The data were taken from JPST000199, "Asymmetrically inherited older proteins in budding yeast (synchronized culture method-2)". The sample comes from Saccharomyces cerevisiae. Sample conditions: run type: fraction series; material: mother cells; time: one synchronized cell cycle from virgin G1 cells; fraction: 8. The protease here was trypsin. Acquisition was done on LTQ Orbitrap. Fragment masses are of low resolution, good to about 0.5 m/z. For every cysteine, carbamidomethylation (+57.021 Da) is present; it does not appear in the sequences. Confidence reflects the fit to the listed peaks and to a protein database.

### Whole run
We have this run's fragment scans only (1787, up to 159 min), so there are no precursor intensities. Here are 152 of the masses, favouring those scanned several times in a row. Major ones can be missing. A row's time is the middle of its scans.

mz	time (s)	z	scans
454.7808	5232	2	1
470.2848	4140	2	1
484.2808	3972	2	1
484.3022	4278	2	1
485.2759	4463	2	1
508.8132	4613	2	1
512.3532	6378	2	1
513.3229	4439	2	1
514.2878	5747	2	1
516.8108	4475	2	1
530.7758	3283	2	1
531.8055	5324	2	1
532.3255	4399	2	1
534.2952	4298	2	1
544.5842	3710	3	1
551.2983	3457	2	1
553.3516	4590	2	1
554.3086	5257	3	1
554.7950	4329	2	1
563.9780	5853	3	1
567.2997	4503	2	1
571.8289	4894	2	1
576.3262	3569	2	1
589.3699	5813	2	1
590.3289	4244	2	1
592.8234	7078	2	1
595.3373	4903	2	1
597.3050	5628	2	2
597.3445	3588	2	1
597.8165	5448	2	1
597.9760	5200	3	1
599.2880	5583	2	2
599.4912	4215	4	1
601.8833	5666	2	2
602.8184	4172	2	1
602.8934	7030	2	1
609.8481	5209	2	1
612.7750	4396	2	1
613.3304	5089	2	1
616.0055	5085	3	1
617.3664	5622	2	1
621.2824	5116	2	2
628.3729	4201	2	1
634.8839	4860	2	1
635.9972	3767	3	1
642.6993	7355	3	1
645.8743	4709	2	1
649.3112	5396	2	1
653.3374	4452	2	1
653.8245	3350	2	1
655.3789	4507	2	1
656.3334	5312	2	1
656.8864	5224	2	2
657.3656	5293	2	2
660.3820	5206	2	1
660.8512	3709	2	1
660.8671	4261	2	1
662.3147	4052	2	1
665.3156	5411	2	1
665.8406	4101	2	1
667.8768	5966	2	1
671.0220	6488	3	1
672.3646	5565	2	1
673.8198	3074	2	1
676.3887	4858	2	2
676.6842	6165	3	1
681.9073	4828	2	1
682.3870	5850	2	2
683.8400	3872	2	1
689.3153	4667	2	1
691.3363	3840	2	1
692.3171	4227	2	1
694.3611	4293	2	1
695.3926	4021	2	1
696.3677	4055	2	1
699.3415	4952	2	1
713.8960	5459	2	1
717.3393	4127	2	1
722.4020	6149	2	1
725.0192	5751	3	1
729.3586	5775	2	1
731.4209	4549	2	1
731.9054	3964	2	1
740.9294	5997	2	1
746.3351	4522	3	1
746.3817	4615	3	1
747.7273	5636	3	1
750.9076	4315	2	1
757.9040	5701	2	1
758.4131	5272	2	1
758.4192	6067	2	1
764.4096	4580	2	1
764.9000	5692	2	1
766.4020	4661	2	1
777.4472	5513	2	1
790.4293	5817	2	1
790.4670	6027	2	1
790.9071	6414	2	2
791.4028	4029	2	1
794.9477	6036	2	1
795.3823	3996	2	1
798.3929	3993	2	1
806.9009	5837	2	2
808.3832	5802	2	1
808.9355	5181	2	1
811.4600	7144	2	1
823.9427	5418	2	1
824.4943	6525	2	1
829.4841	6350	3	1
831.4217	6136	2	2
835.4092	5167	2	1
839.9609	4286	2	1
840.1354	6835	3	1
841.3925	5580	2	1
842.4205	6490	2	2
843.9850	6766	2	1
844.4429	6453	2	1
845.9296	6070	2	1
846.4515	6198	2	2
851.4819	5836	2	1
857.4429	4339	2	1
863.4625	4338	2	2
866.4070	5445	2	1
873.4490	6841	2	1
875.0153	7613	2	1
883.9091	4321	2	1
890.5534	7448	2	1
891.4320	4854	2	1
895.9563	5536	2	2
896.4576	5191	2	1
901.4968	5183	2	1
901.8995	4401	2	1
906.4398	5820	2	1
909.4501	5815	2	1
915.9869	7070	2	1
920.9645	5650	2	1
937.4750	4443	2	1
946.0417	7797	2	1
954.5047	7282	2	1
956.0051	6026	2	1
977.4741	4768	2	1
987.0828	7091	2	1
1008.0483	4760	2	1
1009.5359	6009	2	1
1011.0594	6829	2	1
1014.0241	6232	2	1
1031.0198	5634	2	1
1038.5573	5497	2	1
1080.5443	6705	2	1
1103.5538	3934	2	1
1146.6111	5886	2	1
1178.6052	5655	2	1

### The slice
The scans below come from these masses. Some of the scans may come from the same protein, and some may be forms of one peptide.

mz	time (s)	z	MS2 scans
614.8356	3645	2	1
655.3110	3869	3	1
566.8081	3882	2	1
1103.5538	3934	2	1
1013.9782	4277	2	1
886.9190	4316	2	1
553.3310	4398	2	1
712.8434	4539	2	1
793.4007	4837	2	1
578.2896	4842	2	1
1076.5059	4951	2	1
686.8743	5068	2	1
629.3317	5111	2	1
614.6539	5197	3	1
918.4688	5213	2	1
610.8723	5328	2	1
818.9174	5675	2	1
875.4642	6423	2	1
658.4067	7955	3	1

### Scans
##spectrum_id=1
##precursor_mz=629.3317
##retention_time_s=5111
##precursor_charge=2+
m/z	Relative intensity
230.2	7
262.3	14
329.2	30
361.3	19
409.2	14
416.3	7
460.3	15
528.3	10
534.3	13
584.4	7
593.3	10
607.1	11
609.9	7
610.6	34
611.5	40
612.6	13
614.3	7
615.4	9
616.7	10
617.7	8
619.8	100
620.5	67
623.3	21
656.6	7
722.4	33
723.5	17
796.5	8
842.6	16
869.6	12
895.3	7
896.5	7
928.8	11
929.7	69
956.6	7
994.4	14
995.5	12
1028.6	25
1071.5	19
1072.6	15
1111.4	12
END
ID: NDVSWQLYVK[Label:13C(6)]
Estimated probability: 0.99
Protein: Glutamate synthase [NADH] (GLT1, Q12680)
Peak identities:
b2	230.2
b3	329.2
b4	416.3
y4	528.3
b5-H2O	584.4
parent-H2O 2+	620.5
y5	656.6
y6	842.6
y7	929.7
y8	1028.6

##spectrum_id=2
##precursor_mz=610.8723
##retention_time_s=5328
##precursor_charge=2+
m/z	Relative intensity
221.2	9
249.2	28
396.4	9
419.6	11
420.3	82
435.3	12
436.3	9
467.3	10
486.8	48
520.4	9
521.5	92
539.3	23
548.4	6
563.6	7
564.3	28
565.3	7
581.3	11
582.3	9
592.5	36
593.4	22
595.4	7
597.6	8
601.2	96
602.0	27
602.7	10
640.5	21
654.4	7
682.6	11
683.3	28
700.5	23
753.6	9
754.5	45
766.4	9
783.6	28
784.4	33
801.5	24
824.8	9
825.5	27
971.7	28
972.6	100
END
ID: LGPKAPNPLSVK
Estimated probability: 0.35
Lower-ranked matches: anything else (prob. 0.65)
Protein: rRNA-processing protein UTP23 (UTP23, Q12339), if the peptide is right
Peak identities:
b4	396.4
b5	467.3
b6	564.3
b6 isotope	565.3
y6-NH3	640.5
y7	754.5
y8	825.5

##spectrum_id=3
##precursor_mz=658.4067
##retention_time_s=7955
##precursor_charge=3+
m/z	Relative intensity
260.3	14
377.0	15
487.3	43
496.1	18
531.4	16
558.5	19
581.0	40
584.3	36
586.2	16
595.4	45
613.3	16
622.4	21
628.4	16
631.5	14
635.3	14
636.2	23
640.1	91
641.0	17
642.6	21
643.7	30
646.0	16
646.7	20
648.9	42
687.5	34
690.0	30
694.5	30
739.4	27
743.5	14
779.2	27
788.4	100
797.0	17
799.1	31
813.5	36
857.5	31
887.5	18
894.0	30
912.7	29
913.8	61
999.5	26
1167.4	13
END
ID: no confident match

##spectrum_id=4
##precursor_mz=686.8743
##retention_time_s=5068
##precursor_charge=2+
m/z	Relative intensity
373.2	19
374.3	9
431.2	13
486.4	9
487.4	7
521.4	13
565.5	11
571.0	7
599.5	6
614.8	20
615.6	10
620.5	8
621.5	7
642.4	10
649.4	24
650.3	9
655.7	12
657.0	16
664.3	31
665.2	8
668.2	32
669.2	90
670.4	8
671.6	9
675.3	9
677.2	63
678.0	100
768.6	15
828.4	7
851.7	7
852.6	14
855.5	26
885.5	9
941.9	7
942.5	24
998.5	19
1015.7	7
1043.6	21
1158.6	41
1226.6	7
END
ID: ITDTSSLQNFIK[Label:13C(6)]
Estimated probability: 0.99
Protein: ADP-ribosylation factor GTPase-activating protein effector protein 2 (AGE2, P40529)
Peak identities:
b4	431.2
y10-H2O 2+	571.0
parent-H2O 2+	678.0
y6	768.6
b8-H2O	828.4
y7	855.5
y8	942.5
y9	1043.6
y10	1158.6

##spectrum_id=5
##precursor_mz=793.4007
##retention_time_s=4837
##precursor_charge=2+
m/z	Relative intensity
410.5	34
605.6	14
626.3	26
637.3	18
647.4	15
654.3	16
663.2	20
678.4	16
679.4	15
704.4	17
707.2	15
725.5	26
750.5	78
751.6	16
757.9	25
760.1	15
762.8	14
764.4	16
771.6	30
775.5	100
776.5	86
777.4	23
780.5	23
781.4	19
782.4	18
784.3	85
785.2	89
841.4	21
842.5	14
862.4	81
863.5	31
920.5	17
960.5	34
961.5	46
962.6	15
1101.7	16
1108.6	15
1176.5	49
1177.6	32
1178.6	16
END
ID: NLEQFIHDQSLNK
Estimated probability: 0.90
Protein: Exocyst complex component SEC8 (SEC8, P32855)
Peak identities:
y6	704.4
parent-H2O 2+	784.3
parent-NH3 2+	785.2
y7	841.4
y7 isotope	842.5
y9	1101.7
b9-NH3	1108.6

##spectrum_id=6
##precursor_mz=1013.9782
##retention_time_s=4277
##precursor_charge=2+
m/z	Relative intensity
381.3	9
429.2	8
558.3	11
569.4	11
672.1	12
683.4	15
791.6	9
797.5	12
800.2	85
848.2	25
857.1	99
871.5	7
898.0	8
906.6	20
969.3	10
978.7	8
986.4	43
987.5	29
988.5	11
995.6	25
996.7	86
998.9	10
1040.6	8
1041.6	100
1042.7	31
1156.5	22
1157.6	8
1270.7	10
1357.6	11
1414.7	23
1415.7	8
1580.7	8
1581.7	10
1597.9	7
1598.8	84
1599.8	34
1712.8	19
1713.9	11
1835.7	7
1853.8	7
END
ID: NTVNPSGSNDPFNNSTSLR[Label:13C(6)]
Estimated probability: 0.99
Protein: Exocyst complex component EXO84 (EXO84, P38261)
Peak identities:
y3	381.3
b4	429.2
y5	569.4
y6	683.4
y7	797.5
y15 2+	800.2
y16-H2O 2+	848.2
y16 2+	857.1
b9	871.5
y17 2+	906.6
b10	986.4
b10 isotope	987.5
y9	1041.6
y9 isotope	1042.7
y10	1156.5
y10 isotope	1157.6
y11	1270.7
y12	1357.6
y13	1414.7
y13 isotope	1415.7
y15-H2O	1580.7
y15-NH3	1581.7
y15	1598.8
y15 isotope	1599.8
y16	1712.8
y16 isotope	1713.9

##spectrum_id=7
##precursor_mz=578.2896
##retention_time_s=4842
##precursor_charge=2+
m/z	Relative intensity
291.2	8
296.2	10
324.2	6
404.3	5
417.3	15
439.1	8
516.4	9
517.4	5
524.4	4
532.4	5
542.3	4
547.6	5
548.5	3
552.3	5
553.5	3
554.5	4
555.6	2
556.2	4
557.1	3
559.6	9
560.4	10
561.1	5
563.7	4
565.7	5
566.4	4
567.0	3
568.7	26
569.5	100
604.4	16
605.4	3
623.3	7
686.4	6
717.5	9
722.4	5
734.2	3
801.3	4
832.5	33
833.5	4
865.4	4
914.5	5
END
ID: CYDLSLIGSK
Estimated probability: 0.99
Protein: Pre-rRNA-processing protein IPI3 (IPI3, P53877)
Peak identities:
y3	291.2
a2	296.2
b2	324.2
y4	404.3
b3	439.1
b4	552.3
parent-H2O 2+	569.5
y6	604.4
y6 isotope	605.4
y7	717.5
y8	832.5
y8 isotope	833.5
b7	865.4

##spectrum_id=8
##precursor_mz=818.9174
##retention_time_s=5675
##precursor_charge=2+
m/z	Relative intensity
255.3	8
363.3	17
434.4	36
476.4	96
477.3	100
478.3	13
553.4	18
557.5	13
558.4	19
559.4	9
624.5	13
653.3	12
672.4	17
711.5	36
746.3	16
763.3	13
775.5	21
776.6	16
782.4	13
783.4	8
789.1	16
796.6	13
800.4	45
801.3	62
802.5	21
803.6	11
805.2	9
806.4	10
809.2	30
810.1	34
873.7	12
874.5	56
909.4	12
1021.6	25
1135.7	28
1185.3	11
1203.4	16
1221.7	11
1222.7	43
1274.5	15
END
ID: VSDISNFYSALATSR[Label:13C(6)]
Estimated probability: 0.99
Protein: E3 ubiquitin-protein ligase TOM1 (TOM1, Q03280)
Peak identities:
y5	553.4
y6	624.5
y7	711.5
b7-NH3	746.3
b7	763.3
parent-H2O 2+	810.1
y8	874.5
b8-NH3	909.4
y9	1021.6
y10	1135.7
y11	1222.7

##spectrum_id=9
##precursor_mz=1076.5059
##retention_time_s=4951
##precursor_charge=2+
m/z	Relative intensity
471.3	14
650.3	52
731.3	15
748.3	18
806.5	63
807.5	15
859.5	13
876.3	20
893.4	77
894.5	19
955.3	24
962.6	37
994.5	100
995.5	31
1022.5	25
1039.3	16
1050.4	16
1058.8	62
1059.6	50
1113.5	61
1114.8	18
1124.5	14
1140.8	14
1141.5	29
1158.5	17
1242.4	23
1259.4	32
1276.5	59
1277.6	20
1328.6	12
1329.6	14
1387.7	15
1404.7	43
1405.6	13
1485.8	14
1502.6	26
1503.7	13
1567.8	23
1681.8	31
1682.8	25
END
ID: NEQVNYQYLTSGVNNSMGK[Label:13C(6)]
Estimated probability: 0.90
Protein: NET1-associated nuclear protein 1 (NAN1, Q02931)
Peak identities:
b4	471.3
b6-NH3	731.3
b6	748.3
b7-NH3	859.5
b7	876.3
y17 2+	955.3
b8-NH3	1022.5
b8	1039.3
y11	1113.5
a9	1124.5
y12	1276.5
y12 isotope	1277.6
y13-NH3	1387.7
y13	1404.7
y13 isotope	1405.6
y14	1567.8
y15	1681.8
y15 isotope	1682.8

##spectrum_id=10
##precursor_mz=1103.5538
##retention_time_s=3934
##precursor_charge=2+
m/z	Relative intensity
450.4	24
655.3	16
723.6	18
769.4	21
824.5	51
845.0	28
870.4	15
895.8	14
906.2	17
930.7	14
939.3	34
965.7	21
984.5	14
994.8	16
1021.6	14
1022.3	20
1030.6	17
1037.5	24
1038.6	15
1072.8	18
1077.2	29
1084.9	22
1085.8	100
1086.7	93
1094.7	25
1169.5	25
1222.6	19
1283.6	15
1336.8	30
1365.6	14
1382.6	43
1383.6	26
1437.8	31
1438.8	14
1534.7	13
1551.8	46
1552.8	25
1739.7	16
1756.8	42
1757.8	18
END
ID: ISESTHNTNNANVTSADALIK[Label:13C(6)]
Estimated probability: 0.99
Protein: Eukaryotic peptide chain release factor GTP-binding subunit (SUP35, P05453)
Peak identities:
y4	450.4
b6	655.3
y7	723.6
b7	769.4
y8	824.5
y16 2+	845.0
b8	870.4
y17 2+	895.8
y18 2+	939.3
b9	984.5
y10	1037.5
y10 isotope	1038.6
parent-H2O 2+	1094.7
b11	1169.5
y12	1222.6
b12	1283.6
y13	1336.8
b13-NH3	1365.6
b13	1382.6
b13 isotope	1383.6
y14	1437.8
y14 isotope	1438.8
y15-NH3	1534.7
y15	1551.8
y15 isotope	1552.8
b17-NH3	1739.7
b17	1756.8
b17 isotope	1757.8

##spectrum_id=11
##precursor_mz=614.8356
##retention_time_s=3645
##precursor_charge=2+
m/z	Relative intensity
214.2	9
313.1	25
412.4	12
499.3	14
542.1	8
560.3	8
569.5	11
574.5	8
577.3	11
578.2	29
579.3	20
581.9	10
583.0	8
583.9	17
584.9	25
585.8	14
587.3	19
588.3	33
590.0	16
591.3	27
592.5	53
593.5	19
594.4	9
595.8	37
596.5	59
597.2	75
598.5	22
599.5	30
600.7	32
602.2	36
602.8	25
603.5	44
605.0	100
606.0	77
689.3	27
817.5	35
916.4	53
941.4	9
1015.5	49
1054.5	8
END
ID: NVVVQTDGQLR
Estimated probability: 0.99
Protein: Glutamate synthase [NADH] (GLT1, Q12680)
Peak identities:
b2	214.2
b3	313.1
b4	412.4
y9-H2O 2+	499.3
y5	588.3
y6	689.3
y7	817.5
y8	916.4
b9	941.4
y9	1015.5
b10	1054.5

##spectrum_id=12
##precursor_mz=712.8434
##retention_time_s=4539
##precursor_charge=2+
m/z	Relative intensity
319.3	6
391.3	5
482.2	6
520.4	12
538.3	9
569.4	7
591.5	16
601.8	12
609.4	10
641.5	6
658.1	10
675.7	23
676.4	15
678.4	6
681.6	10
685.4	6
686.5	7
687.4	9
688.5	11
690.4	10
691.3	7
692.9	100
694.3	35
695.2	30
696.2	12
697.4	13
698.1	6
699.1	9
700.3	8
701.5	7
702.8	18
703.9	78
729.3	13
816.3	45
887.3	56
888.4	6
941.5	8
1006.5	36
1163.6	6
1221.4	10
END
ID: no confident match

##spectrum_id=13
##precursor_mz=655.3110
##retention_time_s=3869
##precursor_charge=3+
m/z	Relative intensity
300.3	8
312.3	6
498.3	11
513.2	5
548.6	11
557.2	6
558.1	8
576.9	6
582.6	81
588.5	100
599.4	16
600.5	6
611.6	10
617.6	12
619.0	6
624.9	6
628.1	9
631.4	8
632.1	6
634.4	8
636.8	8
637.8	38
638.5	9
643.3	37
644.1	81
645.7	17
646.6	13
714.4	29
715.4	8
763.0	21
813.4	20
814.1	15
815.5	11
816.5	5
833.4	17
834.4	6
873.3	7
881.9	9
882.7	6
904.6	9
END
ID: NSHTGDVTFTALDTGEHR[Label:13C(6)]
Estimated probability: 0.90
Protein: Protein ERP5 (ERP5, P38819)
Peak identities:
y2-H2O	300.3
b11-H2O 2+	557.2
y10 2+	576.9
y16 3+	588.5
y17 3+	617.6
y14 2+	763.0
y15 2+	813.4
y7	833.4
y7 isotope	834.4
y16 2+	881.9
y8	904.6

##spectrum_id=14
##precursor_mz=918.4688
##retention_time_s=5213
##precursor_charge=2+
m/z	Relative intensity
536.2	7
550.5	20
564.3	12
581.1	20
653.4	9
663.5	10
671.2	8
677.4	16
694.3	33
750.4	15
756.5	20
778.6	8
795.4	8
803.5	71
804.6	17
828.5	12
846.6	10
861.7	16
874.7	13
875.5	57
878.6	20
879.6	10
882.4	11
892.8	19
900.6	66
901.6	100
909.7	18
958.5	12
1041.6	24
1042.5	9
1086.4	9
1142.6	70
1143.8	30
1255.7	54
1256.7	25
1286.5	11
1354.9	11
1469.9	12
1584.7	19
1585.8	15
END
ID: NHDDVITYQSLYIVR
Estimated probability: 0.99
Protein: Protein transport protein SEC24 (SEC24, P40482)
Peak identities:
y4	550.5
b5-NH3	564.3
b5	581.1
y5	663.5
b6-NH3	677.4
b6	694.3
y6	750.4
b7-NH3	778.6
b7	795.4
y14 2+	861.7
y7	878.6
y7 isotope	879.6
parent-H2O 2+	909.7
b8	958.5
y8	1041.6
y8 isotope	1042.5
b9	1086.4
y9	1142.6
y9 isotope	1143.8
y10	1255.7
y10 isotope	1256.7
b11	1286.5
y11	1354.9
y12	1469.9
y13	1584.7
y13 isotope	1585.8

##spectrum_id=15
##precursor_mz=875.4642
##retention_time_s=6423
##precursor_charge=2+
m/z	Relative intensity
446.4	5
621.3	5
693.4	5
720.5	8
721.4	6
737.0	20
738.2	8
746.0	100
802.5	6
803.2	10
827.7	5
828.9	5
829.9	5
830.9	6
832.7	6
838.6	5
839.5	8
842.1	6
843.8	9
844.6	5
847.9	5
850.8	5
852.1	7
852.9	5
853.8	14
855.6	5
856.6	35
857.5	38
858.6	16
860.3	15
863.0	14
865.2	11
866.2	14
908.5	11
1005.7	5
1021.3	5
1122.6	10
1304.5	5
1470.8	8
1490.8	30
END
ID: CVPGTLTIYDIAGLTR
Estimated probability: 0.90
Protein: Obg-like ATPase homolog (YLF2, P38746)
Peak identities:
y14-H2O 2+	737.0
y14 2+	746.0
parent-H2O 2+	866.2
y8	908.5
b9	1005.7
y10	1122.6
b12	1304.5
y14	1490.8

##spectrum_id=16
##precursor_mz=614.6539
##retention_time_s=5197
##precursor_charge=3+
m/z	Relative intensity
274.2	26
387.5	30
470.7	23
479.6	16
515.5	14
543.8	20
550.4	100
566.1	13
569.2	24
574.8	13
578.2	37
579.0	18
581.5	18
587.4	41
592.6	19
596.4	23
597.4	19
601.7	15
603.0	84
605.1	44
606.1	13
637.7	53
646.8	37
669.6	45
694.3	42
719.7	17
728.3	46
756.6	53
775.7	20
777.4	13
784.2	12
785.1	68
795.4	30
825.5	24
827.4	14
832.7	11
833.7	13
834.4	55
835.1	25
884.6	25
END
Against scan 14, the neutral mass is about 6.02 Da heavier. Recurring here: that scan's b5, b6 and b7. Shifted by that mass: that scan's y5 to 669.6, y6 to 756.6, y7 to 884.6.
ID: NHDDVITYQSLYIVR[Label:13C(6)]
Estimated probability: 0.85
Lower-ranked matches: anything else (prob. 0.15)
Protein: Protein transport protein SEC24 (SEC24, P40482)
Peak identities:
b9 2+	543.8
b5	581.5
b10 2+	587.4
y5	669.6
b6	694.3
y6	756.6
b7	795.4
y7	884.6

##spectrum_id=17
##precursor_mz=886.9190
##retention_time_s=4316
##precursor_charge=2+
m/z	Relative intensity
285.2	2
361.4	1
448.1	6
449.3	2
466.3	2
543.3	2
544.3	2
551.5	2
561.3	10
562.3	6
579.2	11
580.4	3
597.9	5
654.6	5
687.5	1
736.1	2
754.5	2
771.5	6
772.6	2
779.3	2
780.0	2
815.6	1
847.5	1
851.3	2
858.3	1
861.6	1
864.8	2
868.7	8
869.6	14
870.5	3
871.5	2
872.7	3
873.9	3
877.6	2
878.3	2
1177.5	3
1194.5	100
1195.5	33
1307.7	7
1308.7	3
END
ID: NTSYIPNNDNCLSVR[Label:13C(6)]
Estimated probability: 0.90
Protein: Ribosome biogenesis protein UTP30 (UTP30, P36144)
Peak identities:
b4-H2O	448.1
b4	466.3
b5-H2O	561.3
b5	579.2
y10 2+	597.9
y11 2+	654.6
y6	754.5
y13 2+	779.3
y7	869.6
y7 isotope	870.5
y10-NH3	1177.5
y10	1194.5
y10 isotope	1195.5
y11	1307.7
y11 isotope	1308.7

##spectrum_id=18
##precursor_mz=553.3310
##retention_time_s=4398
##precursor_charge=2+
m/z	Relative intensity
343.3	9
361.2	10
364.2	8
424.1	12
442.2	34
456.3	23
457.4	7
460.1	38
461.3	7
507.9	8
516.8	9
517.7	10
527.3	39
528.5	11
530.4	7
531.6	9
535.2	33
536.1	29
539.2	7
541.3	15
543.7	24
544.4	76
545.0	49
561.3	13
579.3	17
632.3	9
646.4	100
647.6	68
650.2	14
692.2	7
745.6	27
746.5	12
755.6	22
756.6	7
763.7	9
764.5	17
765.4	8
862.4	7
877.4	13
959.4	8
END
ID: SDGTVLAPIVK[Label:13C(6)]
Estimated probability: 0.25
Lower-ranked matches: anything else (prob. 0.75)
Protein: Transposon Ty1-ER1 Gag-Pol polyprotein (TY1B-ER1, Q03612) (or a close relative), if the peptide is right
Peak identities:
b4-H2O	343.3
b4	361.2
y8 2+	424.1
b5-H2O	442.2
b5	460.1
b5 isotope	461.3
parent-H2O 2+	544.4
y6	646.4
y7	745.6
y7 isotope	746.5

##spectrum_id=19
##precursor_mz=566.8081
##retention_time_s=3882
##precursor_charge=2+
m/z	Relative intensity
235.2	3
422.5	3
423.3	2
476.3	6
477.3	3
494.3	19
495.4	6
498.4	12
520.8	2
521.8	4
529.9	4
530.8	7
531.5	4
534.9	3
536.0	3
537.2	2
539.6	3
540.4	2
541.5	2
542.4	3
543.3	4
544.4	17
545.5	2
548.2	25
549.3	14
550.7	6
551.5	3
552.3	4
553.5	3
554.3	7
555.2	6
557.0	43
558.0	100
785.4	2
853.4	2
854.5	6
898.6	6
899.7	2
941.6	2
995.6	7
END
ID: HPINLEFEK[Label:13C(6)]
Estimated probability: 0.90
Protein: DNA polymerase delta catalytic subunit (POL3, P15436)
Peak identities:
b2	235.2
y8 2+	498.4
parent-H2O 2+	558.0
y6	785.4
y7	898.6
y7 isotope	899.7
y8	995.6

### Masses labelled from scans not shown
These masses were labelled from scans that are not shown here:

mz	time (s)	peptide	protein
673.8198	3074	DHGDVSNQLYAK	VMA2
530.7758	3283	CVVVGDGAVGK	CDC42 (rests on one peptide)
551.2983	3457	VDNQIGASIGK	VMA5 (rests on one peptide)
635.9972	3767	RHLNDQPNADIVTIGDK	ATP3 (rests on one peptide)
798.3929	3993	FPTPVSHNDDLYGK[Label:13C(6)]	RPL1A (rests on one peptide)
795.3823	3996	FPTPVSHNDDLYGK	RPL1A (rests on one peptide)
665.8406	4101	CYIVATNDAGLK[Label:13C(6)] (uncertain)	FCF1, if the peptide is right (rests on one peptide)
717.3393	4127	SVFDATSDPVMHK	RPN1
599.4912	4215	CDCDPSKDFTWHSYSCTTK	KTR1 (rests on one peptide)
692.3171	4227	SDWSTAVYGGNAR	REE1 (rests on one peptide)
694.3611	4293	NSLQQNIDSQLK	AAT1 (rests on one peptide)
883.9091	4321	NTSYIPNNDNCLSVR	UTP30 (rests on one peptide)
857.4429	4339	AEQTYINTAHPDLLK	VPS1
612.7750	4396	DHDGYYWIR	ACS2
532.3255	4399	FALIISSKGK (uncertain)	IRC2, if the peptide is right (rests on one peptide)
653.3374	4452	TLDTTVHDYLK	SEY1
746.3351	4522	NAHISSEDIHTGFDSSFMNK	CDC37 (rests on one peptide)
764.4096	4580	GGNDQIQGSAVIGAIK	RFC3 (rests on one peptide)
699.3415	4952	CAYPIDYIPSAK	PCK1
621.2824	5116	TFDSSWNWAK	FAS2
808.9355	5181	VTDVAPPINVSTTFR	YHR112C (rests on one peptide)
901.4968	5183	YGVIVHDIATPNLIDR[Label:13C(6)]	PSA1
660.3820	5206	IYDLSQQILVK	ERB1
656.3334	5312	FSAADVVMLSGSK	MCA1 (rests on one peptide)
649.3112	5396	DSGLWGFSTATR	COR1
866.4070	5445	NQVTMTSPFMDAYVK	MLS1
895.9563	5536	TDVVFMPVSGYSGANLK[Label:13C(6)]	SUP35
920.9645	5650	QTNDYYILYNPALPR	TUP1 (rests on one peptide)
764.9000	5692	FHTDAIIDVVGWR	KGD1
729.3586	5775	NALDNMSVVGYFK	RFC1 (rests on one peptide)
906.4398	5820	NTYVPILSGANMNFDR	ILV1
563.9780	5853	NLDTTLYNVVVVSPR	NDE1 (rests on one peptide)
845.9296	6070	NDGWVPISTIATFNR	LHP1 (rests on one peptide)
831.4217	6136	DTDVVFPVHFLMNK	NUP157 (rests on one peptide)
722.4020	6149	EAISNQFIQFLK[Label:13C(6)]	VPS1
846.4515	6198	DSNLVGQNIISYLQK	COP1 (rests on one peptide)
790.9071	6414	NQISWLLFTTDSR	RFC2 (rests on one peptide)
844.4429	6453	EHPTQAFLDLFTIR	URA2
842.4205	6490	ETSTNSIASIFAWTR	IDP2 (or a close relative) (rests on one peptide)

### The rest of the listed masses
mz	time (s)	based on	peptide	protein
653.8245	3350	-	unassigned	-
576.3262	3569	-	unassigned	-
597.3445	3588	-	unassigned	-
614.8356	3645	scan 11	NVVVQTDGQLR	GLT1
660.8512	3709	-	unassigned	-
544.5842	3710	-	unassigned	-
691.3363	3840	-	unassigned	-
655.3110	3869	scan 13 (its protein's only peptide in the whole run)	NSHTGDVTFTALDTGEHR[Label:13C(6)]	ERP5 (rests on one peptide)
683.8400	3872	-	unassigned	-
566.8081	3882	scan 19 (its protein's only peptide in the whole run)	HPINLEFEK[Label:13C(6)]	POL3 (rests on one peptide)
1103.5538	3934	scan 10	ISESTHNTNNANVTSADALIK[Label:13C(6)]	SUP35
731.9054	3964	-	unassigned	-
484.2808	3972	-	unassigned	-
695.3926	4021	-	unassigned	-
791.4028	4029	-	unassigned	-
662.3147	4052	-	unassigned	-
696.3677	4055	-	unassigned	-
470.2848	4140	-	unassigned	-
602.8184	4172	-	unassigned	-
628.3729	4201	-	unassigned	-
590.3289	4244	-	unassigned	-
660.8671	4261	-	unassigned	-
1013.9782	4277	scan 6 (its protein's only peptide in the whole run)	NTVNPSGSNDPFNNSTSLR[Label:13C(6)]	EXO84 (rests on one peptide)
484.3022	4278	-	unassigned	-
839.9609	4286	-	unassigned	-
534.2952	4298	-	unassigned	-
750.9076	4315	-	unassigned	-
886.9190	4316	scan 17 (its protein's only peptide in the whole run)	NTSYIPNNDNCLSVR[Label:13C(6)]	UTP30 (rests on one peptide)
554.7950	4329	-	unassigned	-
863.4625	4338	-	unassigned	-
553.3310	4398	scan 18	SDGTVLAPIVK[Label:13C(6)] (only a guess)	TY1B-ER1 (or a close relative), if the peptide is right
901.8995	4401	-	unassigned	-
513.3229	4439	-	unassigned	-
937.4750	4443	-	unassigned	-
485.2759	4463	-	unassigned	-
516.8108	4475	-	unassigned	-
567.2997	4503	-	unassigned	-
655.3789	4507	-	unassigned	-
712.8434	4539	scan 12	unassigned	-
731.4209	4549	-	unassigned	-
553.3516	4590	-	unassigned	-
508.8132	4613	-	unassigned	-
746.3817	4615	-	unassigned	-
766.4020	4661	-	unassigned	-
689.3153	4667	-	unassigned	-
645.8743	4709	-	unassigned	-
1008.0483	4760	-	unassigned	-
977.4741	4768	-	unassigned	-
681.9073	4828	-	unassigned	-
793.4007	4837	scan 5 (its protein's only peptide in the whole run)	NLEQFIHDQSLNK	SEC8 (rests on one peptide)
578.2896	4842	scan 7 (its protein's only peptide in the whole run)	CYDLSLIGSK	IPI3 (rests on one peptide)
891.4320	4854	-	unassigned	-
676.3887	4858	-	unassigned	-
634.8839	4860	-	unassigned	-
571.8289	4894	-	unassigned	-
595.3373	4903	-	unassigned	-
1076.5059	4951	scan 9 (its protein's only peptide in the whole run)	NEQVNYQYLTSGVNNSMGK[Label:13C(6)]	NAN1 (rests on one peptide)
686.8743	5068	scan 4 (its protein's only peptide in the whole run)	ITDTSSLQNFIK[Label:13C(6)]	AGE2 (rests on one peptide)
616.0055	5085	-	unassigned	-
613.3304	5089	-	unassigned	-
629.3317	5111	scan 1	NDVSWQLYVK[Label:13C(6)]	GLT1
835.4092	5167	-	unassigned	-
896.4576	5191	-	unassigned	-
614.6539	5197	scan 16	NHDDVITYQSLYIVR[Label:13C(6)]	SEC24
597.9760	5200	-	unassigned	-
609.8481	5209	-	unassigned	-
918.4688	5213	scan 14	NHDDVITYQSLYIVR	SEC24
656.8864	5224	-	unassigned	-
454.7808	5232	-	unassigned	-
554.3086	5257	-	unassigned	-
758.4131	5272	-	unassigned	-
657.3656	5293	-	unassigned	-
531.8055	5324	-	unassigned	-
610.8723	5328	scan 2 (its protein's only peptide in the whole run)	LGPKAPNPLSVK (only a guess)	UTP23, if the peptide is right (rests on one peptide)
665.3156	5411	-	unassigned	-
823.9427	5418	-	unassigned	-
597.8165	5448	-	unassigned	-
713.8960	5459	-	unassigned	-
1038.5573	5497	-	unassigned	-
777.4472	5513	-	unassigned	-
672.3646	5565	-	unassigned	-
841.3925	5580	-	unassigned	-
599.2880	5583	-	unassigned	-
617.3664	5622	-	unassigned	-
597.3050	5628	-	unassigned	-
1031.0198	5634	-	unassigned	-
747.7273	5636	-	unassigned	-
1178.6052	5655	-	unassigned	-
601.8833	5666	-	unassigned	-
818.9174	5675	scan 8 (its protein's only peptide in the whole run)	VSDISNFYSALATSR[Label:13C(6)]	TOM1 (rests on one peptide)
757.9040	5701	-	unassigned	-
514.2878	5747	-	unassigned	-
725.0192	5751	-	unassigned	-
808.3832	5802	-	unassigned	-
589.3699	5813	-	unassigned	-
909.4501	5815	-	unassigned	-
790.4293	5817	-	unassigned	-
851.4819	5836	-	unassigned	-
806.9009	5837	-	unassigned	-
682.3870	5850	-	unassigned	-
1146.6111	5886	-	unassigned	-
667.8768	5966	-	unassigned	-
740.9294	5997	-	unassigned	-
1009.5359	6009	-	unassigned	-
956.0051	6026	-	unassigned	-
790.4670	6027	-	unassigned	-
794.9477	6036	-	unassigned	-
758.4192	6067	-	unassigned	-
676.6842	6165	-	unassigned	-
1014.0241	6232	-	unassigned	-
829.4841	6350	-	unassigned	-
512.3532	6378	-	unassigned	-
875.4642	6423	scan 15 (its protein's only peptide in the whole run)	CVPGTLTIYDIAGLTR	YLF2 (rests on one peptide)
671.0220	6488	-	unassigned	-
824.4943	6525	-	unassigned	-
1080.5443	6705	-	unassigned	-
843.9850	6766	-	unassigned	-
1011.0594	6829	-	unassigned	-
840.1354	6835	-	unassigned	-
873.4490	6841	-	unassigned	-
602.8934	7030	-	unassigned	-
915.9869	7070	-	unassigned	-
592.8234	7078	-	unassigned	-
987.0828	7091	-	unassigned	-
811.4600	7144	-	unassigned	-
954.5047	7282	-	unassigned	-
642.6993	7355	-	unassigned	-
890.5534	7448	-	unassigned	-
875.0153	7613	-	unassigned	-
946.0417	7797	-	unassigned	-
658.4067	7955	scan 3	unassigned	-

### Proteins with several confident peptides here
- Scans 1 and 11: 2 peptides of Glutamate synthase [NADH] (GLT1, Q12680). These scans cover residues 887-896 and 1147-1157 of its 2145 residues.